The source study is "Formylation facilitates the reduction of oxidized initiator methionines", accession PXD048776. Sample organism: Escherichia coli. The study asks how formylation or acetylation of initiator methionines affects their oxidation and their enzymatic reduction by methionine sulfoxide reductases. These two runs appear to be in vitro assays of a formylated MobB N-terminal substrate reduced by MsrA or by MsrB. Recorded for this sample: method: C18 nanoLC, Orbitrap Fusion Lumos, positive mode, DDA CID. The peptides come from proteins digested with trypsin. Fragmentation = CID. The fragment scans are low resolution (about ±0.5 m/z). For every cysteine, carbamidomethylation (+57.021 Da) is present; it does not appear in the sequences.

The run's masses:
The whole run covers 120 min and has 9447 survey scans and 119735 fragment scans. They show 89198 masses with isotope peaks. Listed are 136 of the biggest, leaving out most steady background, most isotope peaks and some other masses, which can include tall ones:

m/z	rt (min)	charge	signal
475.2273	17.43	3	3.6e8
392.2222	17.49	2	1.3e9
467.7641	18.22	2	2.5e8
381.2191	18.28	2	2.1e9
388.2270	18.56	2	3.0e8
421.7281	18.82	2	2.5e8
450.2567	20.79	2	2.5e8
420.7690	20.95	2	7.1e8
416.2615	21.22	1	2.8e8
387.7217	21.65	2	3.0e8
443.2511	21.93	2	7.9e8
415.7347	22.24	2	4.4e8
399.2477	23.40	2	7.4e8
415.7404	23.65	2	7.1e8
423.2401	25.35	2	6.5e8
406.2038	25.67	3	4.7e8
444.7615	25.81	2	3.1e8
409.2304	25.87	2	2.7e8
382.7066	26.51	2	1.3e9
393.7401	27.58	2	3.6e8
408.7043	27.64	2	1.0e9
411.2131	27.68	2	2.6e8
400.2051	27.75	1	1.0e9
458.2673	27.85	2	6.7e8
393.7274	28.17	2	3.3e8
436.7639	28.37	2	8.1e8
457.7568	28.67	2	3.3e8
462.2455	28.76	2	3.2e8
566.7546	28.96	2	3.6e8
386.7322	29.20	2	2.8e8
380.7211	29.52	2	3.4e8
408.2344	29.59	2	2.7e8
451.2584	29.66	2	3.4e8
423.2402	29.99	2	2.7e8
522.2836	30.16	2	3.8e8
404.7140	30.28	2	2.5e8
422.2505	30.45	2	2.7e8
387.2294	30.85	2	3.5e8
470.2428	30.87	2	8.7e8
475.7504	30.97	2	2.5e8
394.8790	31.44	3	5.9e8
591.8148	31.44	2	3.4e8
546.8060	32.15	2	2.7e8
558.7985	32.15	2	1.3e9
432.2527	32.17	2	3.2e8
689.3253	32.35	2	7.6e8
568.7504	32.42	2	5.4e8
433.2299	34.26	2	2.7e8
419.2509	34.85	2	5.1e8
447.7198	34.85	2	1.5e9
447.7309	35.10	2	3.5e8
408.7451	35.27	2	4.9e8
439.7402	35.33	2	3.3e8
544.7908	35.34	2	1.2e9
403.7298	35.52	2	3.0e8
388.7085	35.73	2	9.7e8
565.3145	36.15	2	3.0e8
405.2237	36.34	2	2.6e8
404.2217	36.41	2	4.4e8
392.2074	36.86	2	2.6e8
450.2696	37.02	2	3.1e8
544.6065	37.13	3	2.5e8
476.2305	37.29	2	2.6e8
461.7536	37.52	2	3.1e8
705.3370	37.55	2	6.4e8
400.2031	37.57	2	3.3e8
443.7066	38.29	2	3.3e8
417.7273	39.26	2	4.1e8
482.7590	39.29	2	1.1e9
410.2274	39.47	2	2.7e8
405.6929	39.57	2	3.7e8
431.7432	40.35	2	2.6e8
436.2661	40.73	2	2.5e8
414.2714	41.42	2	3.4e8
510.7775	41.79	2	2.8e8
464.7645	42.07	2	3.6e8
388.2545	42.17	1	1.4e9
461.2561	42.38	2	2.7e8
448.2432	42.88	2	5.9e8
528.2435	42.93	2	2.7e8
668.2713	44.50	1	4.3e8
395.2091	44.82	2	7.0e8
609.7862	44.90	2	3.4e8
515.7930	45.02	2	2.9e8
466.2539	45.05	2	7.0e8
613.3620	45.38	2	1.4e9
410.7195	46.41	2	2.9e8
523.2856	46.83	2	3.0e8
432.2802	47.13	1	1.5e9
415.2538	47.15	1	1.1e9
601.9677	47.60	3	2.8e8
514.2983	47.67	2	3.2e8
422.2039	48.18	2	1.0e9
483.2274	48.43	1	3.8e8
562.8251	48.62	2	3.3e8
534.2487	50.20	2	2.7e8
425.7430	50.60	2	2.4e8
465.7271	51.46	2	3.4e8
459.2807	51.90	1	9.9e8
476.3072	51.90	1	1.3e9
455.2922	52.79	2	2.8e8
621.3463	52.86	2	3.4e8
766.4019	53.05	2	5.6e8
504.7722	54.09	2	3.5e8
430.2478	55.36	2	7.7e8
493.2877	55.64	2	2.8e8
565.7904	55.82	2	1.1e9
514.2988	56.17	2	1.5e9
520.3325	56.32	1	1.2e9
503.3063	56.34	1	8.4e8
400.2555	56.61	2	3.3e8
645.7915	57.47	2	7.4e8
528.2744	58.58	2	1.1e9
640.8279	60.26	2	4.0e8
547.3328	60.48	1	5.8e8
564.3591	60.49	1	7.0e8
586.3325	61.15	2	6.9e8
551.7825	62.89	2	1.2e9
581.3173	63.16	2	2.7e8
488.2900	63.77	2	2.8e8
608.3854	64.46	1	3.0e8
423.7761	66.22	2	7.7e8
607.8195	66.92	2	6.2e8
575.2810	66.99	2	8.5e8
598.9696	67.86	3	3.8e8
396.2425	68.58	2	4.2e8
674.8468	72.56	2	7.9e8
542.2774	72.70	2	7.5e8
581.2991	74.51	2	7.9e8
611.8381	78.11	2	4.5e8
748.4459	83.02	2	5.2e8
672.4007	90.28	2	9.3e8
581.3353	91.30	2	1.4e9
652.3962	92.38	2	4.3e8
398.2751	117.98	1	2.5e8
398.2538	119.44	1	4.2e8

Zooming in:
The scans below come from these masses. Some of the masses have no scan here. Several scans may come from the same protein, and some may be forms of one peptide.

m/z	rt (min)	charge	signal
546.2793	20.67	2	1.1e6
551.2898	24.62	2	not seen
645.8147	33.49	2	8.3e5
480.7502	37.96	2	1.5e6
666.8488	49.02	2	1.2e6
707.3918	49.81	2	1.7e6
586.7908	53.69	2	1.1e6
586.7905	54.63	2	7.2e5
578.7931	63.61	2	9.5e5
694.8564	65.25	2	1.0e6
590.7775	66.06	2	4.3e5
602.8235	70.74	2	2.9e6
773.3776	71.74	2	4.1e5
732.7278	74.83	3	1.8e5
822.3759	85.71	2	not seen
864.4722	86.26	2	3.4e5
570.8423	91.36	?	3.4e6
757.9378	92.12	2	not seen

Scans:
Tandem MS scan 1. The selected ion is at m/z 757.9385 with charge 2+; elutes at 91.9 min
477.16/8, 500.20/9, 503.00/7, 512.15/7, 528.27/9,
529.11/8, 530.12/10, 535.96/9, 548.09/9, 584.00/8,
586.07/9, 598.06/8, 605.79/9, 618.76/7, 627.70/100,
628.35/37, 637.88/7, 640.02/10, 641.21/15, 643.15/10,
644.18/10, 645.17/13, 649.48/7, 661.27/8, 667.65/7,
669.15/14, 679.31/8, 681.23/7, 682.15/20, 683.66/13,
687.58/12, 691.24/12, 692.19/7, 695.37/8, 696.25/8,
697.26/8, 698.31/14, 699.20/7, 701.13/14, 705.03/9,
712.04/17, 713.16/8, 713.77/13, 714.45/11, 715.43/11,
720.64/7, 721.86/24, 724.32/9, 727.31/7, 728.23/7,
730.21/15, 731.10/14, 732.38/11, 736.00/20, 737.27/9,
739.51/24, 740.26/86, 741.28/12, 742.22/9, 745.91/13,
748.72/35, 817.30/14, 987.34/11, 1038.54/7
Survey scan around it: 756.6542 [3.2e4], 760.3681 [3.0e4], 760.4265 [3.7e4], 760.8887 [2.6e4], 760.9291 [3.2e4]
Best hit: IFPGIGLGVIASGASR
How sure: 0.70
Explained peaks: 477.16 (y5); 548.09 (y6); 661.27 (y7); 817.30 (y9); 987.34 (y11); 627.70 (y14²⁺); 528.27 (b5); 698.31 (b7); 1038.54 (b11); 530.12 (y6-H2O); 737.27 (b8-H2O); 500.20 (a5); 727.31 (a8); 748.72 (precursor-H2O²⁺); 699.20 (b7 isotope)

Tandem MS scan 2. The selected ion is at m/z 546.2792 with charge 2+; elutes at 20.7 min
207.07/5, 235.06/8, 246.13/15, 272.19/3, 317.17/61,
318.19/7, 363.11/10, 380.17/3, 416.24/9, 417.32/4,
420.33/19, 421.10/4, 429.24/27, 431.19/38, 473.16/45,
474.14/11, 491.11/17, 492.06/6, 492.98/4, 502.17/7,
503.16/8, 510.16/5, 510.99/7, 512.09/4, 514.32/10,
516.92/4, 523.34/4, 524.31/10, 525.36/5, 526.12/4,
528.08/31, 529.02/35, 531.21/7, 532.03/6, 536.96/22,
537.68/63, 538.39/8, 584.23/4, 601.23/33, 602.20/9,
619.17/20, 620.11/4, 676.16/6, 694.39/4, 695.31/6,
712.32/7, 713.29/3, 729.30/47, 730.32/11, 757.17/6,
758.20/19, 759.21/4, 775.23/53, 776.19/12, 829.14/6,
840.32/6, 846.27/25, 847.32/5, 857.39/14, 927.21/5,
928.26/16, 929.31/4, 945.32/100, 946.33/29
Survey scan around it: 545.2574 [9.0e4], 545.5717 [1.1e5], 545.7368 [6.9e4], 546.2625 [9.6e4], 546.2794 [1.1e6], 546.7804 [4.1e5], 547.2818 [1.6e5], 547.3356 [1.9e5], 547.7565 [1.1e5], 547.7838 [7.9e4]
Best hit: M[Dioxidation]AQQQGVAVK
How sure: 0.90
Explained peaks: 246.13 (y2); 317.17 (y3); 416.24 (y4); 473.16 (y5); 601.23 (y6); 729.30 (y7); 857.39 (y8); 429.24 (y8²⁺); 235.06 (b2); 363.11 (b3); 491.11 (b4); 619.17 (b5); 676.16 (b6); 775.23 (b7); 846.27 (b8); 945.32 (b9); 584.23 (y6-NH3); 712.32 (y7-NH3); 840.32 (y8-NH3); 757.17 (b7-H2O); 758.20 (b7-NH3); 207.07 (a2); 928.26 (b9-NH3 or y9); 492.06 (b4 isotope); 602.20 (y6 isotope); 620.11 (b5 isotope); 713.29 (y7-NH3 isotope); 730.32 (y7 isotope); 759.21 (b7-NH3 isotope); 776.19 (b7 isotope); 847.32 (b8 isotope); 946.33 (b9 isotope)

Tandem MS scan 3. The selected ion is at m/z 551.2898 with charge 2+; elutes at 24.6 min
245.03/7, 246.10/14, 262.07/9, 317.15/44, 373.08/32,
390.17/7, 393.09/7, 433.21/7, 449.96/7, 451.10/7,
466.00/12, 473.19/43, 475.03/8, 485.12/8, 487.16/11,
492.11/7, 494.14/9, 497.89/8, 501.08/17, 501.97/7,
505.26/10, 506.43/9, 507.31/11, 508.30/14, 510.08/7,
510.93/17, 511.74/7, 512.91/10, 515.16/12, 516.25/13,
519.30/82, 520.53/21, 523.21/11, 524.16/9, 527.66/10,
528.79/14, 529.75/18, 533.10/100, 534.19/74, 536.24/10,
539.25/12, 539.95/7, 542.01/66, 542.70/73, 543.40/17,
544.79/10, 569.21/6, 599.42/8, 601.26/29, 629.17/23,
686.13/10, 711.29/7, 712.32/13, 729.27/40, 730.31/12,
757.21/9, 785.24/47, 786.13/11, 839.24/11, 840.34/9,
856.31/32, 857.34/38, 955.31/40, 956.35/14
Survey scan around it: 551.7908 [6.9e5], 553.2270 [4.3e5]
Against scan 2, the neutral mass is about 10.02 Da heavier. Recurring here: scan 2's y2, y3, y5, y6, y7 and y8. Shifted by that mass: scan 2's b2 to 245.03, b3 to 373.08, b4 to 501.08, b5 to 629.17, b6 to 686.13.
Best hit: [Delta:H(2)C(2)]-M[Oxidation]AQQQGVAVK
How sure: 0.90
Explained peaks: 246.10 (y2); 317.15 (y3); 473.19 (y5); 601.26 (y6); 729.27 (y7); 857.34 (y8); 245.03 (b2); 373.08 (b3); 501.08 (b4); 629.17 (b5); 686.13 (b6); 785.24 (b7); 856.31 (b8); 955.31 (b9); 711.29 (y7-H2O); 712.32 (y7-NH3); 839.24 (b8-NH3); 757.21 (a7); 542.01 (precursor-H2O²⁺); 501.97 (b4 isotope); 730.31 (y7 isotope); 786.13 (b7 isotope); 956.35 (b9 isotope)

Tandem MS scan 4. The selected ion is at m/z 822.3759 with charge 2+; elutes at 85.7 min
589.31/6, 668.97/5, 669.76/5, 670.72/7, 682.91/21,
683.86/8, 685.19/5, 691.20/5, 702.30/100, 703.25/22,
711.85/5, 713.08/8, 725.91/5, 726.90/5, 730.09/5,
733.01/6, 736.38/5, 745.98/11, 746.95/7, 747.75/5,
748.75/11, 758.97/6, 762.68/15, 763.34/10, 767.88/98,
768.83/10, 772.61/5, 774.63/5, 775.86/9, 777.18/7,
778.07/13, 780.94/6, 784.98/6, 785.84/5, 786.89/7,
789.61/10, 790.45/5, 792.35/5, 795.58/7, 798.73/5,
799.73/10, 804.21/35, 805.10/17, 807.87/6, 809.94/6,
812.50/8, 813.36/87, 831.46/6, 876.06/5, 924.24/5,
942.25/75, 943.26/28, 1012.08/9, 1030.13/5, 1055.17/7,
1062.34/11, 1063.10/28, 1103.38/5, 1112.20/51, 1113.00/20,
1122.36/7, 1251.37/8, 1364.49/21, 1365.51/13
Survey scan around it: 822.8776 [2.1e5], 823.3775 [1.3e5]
Best hit: LPGSAYIPCYEICT
How sure: 0.99
Explained peaks: 685.19 (y5); 942.25 (y7); 589.31 (b6); 702.30 (b7); 1122.36 (b10); 1251.37 (b11); 1364.49 (b12); 924.24 (y7-H2O); 813.36 (precursor-H2O²⁺); 703.25 (b7 isotope); 943.26 (y7 isotope); 1365.51 (b12 isotope)

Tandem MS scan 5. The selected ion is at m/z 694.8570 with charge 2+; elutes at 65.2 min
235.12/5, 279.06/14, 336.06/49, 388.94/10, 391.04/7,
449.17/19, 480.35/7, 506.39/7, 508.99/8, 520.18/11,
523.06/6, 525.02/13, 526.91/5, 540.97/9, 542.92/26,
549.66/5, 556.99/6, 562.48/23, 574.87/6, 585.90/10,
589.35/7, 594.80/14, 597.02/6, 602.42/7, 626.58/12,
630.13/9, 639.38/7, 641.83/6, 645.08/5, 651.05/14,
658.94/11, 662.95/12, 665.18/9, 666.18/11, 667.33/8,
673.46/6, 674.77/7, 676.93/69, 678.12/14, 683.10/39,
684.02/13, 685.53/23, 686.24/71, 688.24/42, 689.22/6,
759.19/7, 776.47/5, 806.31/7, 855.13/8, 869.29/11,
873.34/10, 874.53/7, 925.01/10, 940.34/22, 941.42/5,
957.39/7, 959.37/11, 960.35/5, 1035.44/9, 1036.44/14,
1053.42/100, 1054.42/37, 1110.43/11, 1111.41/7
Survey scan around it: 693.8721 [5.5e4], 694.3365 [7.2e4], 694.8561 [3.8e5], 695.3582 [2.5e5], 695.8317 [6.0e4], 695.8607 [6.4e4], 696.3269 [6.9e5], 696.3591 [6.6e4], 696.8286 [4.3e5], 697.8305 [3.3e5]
Best hit: TIATENAPAAIGPY
How sure: 0.99
Explained peaks: 279.06 (y2); 336.06 (y3); 449.17 (y4); 520.18 (y5); 688.24 (y7); 759.19 (y8); 873.34 (y9); 630.13 (b6); 869.29 (b9); 940.34 (b10); 1053.42 (b11); 1110.43 (b12); 1035.44 (b11-H2O); 1036.44 (b11-NH3); 689.22 (y7 isotope); 941.42 (b10 isotope); 1054.42 (b11 isotope); 1111.41 (b12 isotope)

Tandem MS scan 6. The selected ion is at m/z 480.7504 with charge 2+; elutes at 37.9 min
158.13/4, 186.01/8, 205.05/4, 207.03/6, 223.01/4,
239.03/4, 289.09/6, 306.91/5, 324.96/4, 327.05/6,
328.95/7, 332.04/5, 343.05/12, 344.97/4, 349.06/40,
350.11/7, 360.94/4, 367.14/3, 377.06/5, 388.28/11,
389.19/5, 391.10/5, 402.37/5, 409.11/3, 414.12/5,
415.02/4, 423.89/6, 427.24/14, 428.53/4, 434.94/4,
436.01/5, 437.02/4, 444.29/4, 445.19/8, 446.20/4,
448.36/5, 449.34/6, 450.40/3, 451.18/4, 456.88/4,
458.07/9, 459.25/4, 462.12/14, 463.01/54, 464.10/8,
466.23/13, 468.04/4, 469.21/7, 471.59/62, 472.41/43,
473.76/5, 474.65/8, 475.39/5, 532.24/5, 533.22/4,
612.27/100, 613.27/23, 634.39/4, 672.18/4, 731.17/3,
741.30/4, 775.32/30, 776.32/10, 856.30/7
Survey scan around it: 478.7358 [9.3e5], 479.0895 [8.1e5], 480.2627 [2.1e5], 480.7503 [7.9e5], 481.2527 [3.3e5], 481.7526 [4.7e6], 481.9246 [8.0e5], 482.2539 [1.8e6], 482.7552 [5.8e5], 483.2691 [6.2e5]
Best hit: NAM[Dioxidation]PLLNR
How sure: 0.90
Explained peaks: 289.09 (y2); 402.37 (y3); 612.27 (y5); 775.32 (y6); 388.28 (y6²⁺); 186.01 (b2); 349.06 (b3); 672.18 (b6); 332.04 (b3-NH3); 471.59 (precursor-H2O²⁺); 350.11 (b3 isotope); 613.27 (y5 isotope); 776.32 (y6 isotope)

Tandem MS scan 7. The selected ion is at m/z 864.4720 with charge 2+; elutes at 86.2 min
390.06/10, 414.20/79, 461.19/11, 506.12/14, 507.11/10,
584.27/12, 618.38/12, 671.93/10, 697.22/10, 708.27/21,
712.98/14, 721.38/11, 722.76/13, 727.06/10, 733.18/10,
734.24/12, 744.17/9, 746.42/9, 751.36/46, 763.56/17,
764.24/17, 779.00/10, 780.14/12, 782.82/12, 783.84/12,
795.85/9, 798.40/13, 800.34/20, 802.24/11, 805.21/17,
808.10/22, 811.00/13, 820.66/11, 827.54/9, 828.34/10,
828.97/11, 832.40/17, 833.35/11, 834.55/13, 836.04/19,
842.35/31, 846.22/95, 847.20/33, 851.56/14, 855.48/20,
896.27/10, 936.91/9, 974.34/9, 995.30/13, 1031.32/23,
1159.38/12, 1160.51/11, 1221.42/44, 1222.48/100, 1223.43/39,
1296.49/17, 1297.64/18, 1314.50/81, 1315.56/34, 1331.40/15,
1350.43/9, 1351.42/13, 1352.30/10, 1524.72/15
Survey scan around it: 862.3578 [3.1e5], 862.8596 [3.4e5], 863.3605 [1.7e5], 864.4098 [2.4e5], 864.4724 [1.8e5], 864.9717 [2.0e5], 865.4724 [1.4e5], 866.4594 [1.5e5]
Best hit: ILGLGDQGIGGM[Dioxidation]GIPIGK
How sure: 0.85
Explained peaks: 414.20 (y4); 584.27 (y6); 974.34 (y10); 1031.32 (y11); 1159.38 (y12); 1331.40 (y14); 722.76 (y15²⁺); 751.36 (y16²⁺); 808.10 (y17²⁺); 697.22 (b7); 1314.50 (b14); 1524.72 (b16); 1296.49 (b14-H2O); 855.48 (precursor-H2O²⁺); 1160.51 (y12 isotope); 1315.56 (b14 isotope)

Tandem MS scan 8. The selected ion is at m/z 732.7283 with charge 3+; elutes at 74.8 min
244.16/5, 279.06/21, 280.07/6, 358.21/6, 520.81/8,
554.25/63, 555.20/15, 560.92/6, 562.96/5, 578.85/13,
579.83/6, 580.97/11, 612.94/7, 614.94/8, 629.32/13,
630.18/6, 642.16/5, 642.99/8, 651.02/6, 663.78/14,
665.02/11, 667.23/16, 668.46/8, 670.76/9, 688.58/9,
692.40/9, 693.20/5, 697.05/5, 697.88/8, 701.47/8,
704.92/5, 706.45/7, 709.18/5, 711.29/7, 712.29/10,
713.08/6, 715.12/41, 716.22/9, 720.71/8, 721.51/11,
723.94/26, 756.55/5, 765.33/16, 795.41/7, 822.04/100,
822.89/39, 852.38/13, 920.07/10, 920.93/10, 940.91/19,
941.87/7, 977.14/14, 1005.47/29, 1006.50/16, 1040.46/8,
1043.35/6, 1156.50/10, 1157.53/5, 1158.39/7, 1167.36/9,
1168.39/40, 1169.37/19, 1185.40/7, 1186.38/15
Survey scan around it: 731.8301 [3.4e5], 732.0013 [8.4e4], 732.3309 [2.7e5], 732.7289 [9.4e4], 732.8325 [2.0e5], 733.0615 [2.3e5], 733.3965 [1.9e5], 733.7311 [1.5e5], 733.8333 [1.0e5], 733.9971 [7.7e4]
Best hit: VQGVDLGNM[Oxidation]IITSGQIPVNPK
How sure: 0.90
Explained peaks: 244.16 (y2); 358.21 (y3); 554.25 (y5); 667.23 (y6); 795.41 (y7); 852.38 (y8); 1040.46 (y10); 520.81 (y10²⁺); 1043.35 (b10); 1156.50 (b11); 578.85 (b11²⁺); 629.32 (b12²⁺); 701.47 (b14²⁺); 822.04 (b16²⁺); 920.07 (b18²⁺); 977.14 (b19²⁺); 663.78 (b13-H2O²⁺); 692.40 (b14-H2O²⁺); 765.33 (b15²⁺ or b8-H2O); 555.20 (y5 isotope); 1157.53 (b11 isotope)

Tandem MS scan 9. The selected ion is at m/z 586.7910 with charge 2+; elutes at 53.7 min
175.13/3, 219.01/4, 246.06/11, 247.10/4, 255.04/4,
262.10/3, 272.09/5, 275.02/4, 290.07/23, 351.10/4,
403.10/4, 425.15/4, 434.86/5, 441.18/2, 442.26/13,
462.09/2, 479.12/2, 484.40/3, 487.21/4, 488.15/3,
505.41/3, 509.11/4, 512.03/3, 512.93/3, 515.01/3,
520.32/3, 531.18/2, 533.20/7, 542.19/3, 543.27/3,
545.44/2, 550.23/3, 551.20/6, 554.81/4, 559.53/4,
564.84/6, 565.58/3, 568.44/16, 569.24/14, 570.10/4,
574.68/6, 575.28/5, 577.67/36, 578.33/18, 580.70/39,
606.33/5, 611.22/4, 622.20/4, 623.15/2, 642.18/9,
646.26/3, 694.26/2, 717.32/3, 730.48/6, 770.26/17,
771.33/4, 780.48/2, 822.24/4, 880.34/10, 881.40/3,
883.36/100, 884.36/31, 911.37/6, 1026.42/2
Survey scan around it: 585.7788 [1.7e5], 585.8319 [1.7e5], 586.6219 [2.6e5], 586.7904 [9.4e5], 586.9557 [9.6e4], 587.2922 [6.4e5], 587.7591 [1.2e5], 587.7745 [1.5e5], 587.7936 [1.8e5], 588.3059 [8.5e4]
Best hit: AW[Dioxidation]IQYQGFK
How sure: 0.90
Explained peaks: 351.10 (y3); 479.12 (y4); 642.18 (y5); 770.26 (y6); 883.36 (y7); 442.26 (y7²⁺); 551.20 (y8²⁺); 290.07 (b2); 403.10 (b3); 531.18 (b4); 694.26 (b5); 822.24 (b6); 1026.42 (b8); 272.09 (b2-H2O); 262.10 (a2); 577.67 (precursor-H2O²⁺); 771.33 (y6 isotope); 884.36 (y7 isotope)

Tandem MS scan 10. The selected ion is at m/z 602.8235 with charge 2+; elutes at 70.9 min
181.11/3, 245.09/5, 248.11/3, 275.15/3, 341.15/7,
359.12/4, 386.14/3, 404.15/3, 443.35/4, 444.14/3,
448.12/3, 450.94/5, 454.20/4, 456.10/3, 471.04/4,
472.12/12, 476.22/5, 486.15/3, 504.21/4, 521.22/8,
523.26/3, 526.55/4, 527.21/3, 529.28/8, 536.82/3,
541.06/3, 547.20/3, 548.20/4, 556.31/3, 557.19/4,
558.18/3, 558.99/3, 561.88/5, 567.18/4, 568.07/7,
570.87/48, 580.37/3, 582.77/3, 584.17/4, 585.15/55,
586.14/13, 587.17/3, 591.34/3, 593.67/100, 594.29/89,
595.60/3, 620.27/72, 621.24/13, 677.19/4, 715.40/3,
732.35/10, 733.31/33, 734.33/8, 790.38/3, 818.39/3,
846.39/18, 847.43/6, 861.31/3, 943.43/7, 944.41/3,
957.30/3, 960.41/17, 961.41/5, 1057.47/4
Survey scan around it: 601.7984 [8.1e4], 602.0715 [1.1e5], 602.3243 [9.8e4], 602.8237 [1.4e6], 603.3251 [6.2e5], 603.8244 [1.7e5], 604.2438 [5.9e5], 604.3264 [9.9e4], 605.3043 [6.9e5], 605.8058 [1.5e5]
Best hit: M[Oxidation]PNLLPFQTK
How sure: 0.99
Explained peaks: 248.11 (y2); 523.26 (y4); 620.27 (y5); 733.31 (y6); 846.39 (y7); 960.41 (y8); 1057.47 (y9); 245.09 (b2); 472.12 (b4); 585.15 (b5); 957.30 (b8); 715.40 (y6-H2O); 943.43 (y8-NH3); 454.20 (b4-H2O); 567.18 (b5-H2O); 557.19 (a5); 593.67 (precursor-H2O²⁺); 586.14 (b5 isotope); 621.24 (y5 isotope); 734.33 (y6 isotope); 847.43 (y7 isotope); 944.41 (y8-NH3 isotope); 961.41 (y8 isotope)

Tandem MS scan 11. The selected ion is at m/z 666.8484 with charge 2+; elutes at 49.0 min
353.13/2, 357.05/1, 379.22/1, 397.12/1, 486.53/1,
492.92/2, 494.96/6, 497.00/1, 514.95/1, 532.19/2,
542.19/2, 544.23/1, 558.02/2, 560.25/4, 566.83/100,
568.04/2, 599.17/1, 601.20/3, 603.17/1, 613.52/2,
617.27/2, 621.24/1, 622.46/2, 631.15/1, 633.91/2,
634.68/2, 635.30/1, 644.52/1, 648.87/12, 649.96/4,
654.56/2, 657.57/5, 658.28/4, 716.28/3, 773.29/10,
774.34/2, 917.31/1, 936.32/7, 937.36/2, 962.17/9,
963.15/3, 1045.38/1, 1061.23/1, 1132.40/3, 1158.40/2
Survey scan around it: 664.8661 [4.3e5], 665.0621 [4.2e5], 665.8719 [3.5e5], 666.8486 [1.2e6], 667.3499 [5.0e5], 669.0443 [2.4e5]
Best hit: SLPVYGN[Deamidated]GQQIR
How sure: 0.98
Explained peaks: 544.23 (y4); 601.20 (y5); 716.28 (y6); 773.29 (y7); 936.32 (y8); 1132.40 (y10); 566.83 (y10²⁺); 560.25 (b5); 617.27 (b6); 542.19 (b5-H2O); 774.34 (y7 isotope); 937.36 (y8 isotope)

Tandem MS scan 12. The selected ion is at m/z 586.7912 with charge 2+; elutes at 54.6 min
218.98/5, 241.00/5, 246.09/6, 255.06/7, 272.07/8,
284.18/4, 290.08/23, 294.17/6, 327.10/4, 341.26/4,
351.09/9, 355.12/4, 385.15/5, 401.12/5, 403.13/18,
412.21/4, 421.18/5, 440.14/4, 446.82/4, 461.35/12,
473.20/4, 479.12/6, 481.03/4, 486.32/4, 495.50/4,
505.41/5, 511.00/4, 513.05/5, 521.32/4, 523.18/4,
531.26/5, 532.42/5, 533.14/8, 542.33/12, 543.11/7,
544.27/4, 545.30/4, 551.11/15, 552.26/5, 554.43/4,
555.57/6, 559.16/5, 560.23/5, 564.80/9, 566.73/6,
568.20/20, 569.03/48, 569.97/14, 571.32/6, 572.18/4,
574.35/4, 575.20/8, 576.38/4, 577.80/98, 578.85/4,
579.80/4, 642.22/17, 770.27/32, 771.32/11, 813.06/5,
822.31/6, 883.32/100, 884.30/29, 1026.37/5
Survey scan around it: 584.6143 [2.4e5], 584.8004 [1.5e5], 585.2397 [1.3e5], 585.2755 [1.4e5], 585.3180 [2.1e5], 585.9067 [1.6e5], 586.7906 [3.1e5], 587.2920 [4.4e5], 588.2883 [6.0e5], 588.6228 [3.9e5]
Same precursor as scan 9. Recurring here: that scan's b6, b8, y3, y4, y5, y6, y7 and y8²⁺.
Best hit: AW[Dioxidation]IQYQGFK
How sure: 0.90
Explained peaks: 294.17 (y2); 351.09 (y3); 479.12 (y4); 642.22 (y5); 770.27 (y6); 883.32 (y7); 551.11 (y8²⁺); 290.08 (b2); 403.13 (b3); 531.26 (b4); 822.31 (b6); 1026.37 (b8); 272.07 (b2-H2O); 385.15 (b3-H2O); 513.05 (b4-H2O); 577.80 (precursor-H2O²⁺); 771.32 (y6 isotope); 884.30 (y7 isotope)

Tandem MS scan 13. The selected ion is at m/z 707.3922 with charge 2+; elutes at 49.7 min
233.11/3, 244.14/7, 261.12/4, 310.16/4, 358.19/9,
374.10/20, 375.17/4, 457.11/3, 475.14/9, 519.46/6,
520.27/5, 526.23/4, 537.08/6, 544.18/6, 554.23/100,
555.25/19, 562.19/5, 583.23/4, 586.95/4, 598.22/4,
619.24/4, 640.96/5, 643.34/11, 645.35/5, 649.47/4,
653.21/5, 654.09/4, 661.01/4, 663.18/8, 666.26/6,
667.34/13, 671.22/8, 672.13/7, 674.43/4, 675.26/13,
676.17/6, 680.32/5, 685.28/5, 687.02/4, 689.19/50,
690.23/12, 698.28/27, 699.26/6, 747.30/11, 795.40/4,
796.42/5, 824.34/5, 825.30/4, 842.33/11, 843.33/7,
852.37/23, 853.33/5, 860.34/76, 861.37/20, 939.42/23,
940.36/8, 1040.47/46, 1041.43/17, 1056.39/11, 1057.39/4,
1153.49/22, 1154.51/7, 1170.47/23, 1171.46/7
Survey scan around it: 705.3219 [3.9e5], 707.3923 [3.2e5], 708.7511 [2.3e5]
Relative to scan 8, the neutral mass is about 782.39 Da lighter. Shared peaks include that scan's y2, y3, y5, y6, y7, y8 and y10. Moved by the same mass: scan 8's b10 to 261.12 (b2 here), b11 to 374.10 (b3 here).
Best hit: M[Oxidation]IITSGQIPVNPK
How sure: 0.99
Explained peaks: 244.14 (y2); 358.19 (y3); 554.23 (y5); 667.34 (y6); 795.40 (y7); 852.37 (y8); 939.42 (y9); 1040.47 (y10); 261.12 (b2); 374.10 (b3); 475.14 (b4); 562.19 (b5); 619.24 (b6); 747.30 (b7); 860.34 (b8); 1056.39 (b10); 1170.47 (b11); 544.18 (b5-H2O); 842.33 (b8-H2O); 233.11 (a2); 1153.49 (y11 or b11-NH3); 698.28 (precursor-H2O²⁺); 375.17 (b3 isotope); 555.25 (y5 isotope); 853.33 (y8 isotope); 861.37 (b8 isotope); 1041.43 (y10 isotope); 1057.39 (b10 isotope); 1171.46 (b11 isotope)

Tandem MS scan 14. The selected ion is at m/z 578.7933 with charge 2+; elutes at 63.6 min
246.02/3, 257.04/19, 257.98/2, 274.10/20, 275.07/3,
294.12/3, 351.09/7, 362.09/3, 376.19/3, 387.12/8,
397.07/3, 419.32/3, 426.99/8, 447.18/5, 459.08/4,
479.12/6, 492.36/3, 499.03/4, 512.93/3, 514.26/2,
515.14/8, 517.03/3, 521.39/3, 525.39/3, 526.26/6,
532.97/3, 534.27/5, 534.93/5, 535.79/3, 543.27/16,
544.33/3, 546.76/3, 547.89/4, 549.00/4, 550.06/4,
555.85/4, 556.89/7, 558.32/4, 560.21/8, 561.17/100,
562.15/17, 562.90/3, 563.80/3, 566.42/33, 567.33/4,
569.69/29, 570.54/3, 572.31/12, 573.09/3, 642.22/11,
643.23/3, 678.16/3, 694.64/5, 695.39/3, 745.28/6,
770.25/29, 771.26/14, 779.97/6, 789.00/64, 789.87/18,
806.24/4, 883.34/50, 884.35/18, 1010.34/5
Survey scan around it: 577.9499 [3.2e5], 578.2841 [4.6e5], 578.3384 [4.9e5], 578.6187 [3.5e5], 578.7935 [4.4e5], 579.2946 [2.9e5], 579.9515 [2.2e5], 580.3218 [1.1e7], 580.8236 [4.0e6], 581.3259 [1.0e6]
Compared with scan 9, this peptide measures about 16.00 Da lighter. Recurring here: scan 9's y3, y4, y5, y6 and y7. Shifted by that mass: that scan's b2 to 274.10, b3 to 387.12, b4 to 515.14, b5 to 678.16, b6 to 806.24.
Best hit: AW[Oxidation]IQYQGFK
How sure: 0.75
Explained peaks: 294.12 (y2); 351.09 (y3); 479.12 (y4); 642.22 (y5); 770.25 (y6); 883.34 (y7); 543.27 (y8²⁺); 274.10 (b2); 387.12 (b3); 515.14 (b4); 678.16 (b5); 806.24 (b6); 1010.34 (b8); 246.02 (a2); 569.69 (precursor-H2O²⁺); 643.23 (y5 isotope); 771.26 (y6 isotope); 884.35 (y7 isotope)

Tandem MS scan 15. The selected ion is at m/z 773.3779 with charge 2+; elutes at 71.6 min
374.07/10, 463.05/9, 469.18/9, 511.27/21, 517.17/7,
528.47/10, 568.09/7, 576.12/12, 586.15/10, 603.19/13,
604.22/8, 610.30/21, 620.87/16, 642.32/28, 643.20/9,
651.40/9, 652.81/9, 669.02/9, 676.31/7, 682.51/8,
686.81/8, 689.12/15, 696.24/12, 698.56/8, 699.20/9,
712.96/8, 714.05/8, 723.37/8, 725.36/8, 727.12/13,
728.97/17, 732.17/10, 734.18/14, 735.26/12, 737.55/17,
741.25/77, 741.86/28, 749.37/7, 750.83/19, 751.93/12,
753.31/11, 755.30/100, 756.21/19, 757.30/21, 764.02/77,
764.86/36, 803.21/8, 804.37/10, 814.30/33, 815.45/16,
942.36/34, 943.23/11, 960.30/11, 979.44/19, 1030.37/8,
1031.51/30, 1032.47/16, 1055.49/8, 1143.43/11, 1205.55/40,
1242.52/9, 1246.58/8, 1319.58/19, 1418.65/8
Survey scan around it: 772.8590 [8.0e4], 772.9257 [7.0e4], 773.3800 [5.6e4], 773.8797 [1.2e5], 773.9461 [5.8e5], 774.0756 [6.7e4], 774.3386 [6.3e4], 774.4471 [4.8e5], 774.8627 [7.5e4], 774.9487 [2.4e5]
Best hit: M[Oxidation]DDLLQGFVAQHR
How sure: 0.99
Explained peaks: 511.27 (y4); 610.30 (y5); 757.30 (y6); 814.30 (y7); 942.36 (y8); 1055.49 (y9); 528.47 (y9²⁺); 642.32 (y11²⁺); 604.22 (b5); 732.17 (b6); 586.15 (b5-H2O); 463.05 (a4); 576.12 (a5); 764.02 (precursor-H2O²⁺); 815.45 (y7 isotope); 943.23 (y8 isotope)

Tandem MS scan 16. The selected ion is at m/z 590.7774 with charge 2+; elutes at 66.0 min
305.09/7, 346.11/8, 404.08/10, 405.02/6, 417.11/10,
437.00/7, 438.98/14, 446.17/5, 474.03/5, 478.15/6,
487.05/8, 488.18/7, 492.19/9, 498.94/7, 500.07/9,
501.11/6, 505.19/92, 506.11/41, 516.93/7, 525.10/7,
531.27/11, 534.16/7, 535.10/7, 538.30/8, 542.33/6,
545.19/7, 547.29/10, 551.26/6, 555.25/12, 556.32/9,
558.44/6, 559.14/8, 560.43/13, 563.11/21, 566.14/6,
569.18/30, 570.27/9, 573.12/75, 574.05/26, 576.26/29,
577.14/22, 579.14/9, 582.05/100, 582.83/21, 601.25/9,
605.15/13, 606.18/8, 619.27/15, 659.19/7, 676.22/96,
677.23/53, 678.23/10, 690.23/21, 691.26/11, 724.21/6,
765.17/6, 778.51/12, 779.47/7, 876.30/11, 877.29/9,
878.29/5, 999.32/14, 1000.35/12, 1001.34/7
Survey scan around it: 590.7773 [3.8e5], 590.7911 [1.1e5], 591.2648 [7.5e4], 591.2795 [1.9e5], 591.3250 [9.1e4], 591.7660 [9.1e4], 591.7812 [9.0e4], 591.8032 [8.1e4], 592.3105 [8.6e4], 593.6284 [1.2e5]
Best hit: DLNDFATVNAT
How sure: 0.45
Explained peaks: 305.09 (y3); 404.08 (y4); 505.19 (y5); 576.26 (y6); 605.15 (b5); 676.22 (b6); 876.30 (b8); 659.19 (b6-NH3); 582.05 (precursor-H2O²⁺); 506.11 (y5 isotope); 677.23 (b6 isotope)

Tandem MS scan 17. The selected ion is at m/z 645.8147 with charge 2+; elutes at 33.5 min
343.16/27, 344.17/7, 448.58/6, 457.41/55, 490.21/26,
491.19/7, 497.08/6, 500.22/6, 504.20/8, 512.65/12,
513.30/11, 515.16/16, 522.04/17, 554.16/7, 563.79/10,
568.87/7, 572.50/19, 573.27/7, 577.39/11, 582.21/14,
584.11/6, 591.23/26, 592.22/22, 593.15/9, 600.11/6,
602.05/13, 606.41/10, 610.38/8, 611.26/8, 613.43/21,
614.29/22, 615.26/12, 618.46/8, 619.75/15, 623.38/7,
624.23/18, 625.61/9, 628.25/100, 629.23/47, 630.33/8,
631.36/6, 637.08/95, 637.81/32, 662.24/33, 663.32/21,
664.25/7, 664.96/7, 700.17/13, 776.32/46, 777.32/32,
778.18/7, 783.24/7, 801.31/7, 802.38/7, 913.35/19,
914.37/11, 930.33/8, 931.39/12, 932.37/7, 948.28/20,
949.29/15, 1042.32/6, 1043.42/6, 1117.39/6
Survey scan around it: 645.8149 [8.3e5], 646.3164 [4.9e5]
Best hit: FTEHNATFPAR
How sure: 0.99
Explained peaks: 343.16 (y3); 490.21 (y4); 591.23 (y5); 662.24 (y6); 776.32 (y7); 913.35 (y8); 457.41 (y8²⁺); 1042.32 (y9); 515.16 (b4); 700.17 (b6); 801.31 (b7); 948.28 (b8); 497.08 (b4-H2O); 611.26 (b5-H2O); 783.24 (b7-H2O); 930.33 (b8-H2O); 931.39 (b8-NH3); 637.08 (precursor-H2O²⁺); 491.19 (y4 isotope); 914.37 (y8 isotope); 932.37 (b8-NH3 isotope); 949.29 (b8 isotope)

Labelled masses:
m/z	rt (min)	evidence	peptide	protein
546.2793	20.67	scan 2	M[Dioxidation]AQQQGVAVK	maeA
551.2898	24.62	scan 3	[Delta:H(2)C(2)]-M[Oxidation]AQQQGVAVK	maeA
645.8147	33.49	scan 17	FTEHNATFPAR	ridA
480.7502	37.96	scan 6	NAM[Dioxidation]PLLNR	maeA
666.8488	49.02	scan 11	SLPVYGN[Deamidated]GQQIR	rffG
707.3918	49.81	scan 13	M[Oxidation]IITSGQIPVNPK	ridA
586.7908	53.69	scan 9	AW[Dioxidation]IQYQGFK	maeA
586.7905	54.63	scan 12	AW[Dioxidation]IQYQGFK	maeA
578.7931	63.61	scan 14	AW[Oxidation]IQYQGFK (uncertain)	maeA, if the peptide is right
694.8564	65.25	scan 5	TIATENAPAAIGPY	ridA
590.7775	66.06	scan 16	DLNDFATVNAT (only a guess)	ridA, if the peptide is right
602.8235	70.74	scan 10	M[Oxidation]PNLLPFQTK	maeA
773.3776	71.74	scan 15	M[Oxidation]DDLLQGFVAQHR	ppnN
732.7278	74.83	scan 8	VQGVDLGNM[Oxidation]IITSGQIPVNPK	ridA
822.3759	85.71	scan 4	LPGSAYIPCYEICT	ppnN
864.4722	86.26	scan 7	ILGLGDQGIGGM[Dioxidation]GIPIGK	maeA
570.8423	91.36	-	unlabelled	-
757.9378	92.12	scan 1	IFPGIGLGVIASGASR (uncertain)	maeA, if the peptide is right

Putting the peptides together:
- Scans 2, 3, 6, 7, 9, 10 and 12: 5 peptides of NAD-dependent malic enzyme (maeA, Q8XAS9). These scans cover residues 60-68, 158-175, 252-259, 345-354 and 529-538 of its 565 residues. Scans 1 and 14 may belong here too.
- Scans 4 and 15: 2 peptides of Pyrimidine/purine nucleotide 5'-monophosphate nucleosidase (ppnN, P0ADS0). These scans cover residues 426-438 and 441-454 of its 454 residues.
- Scans 5, 8, 13 and 17: 4 peptides of 2-iminobutanoate/2-iminopropanoate deaminase (ridA, P0AF93). These scans cover residues 4-38 and 95-105 of its 128 residues. Scan 16 may belong here too.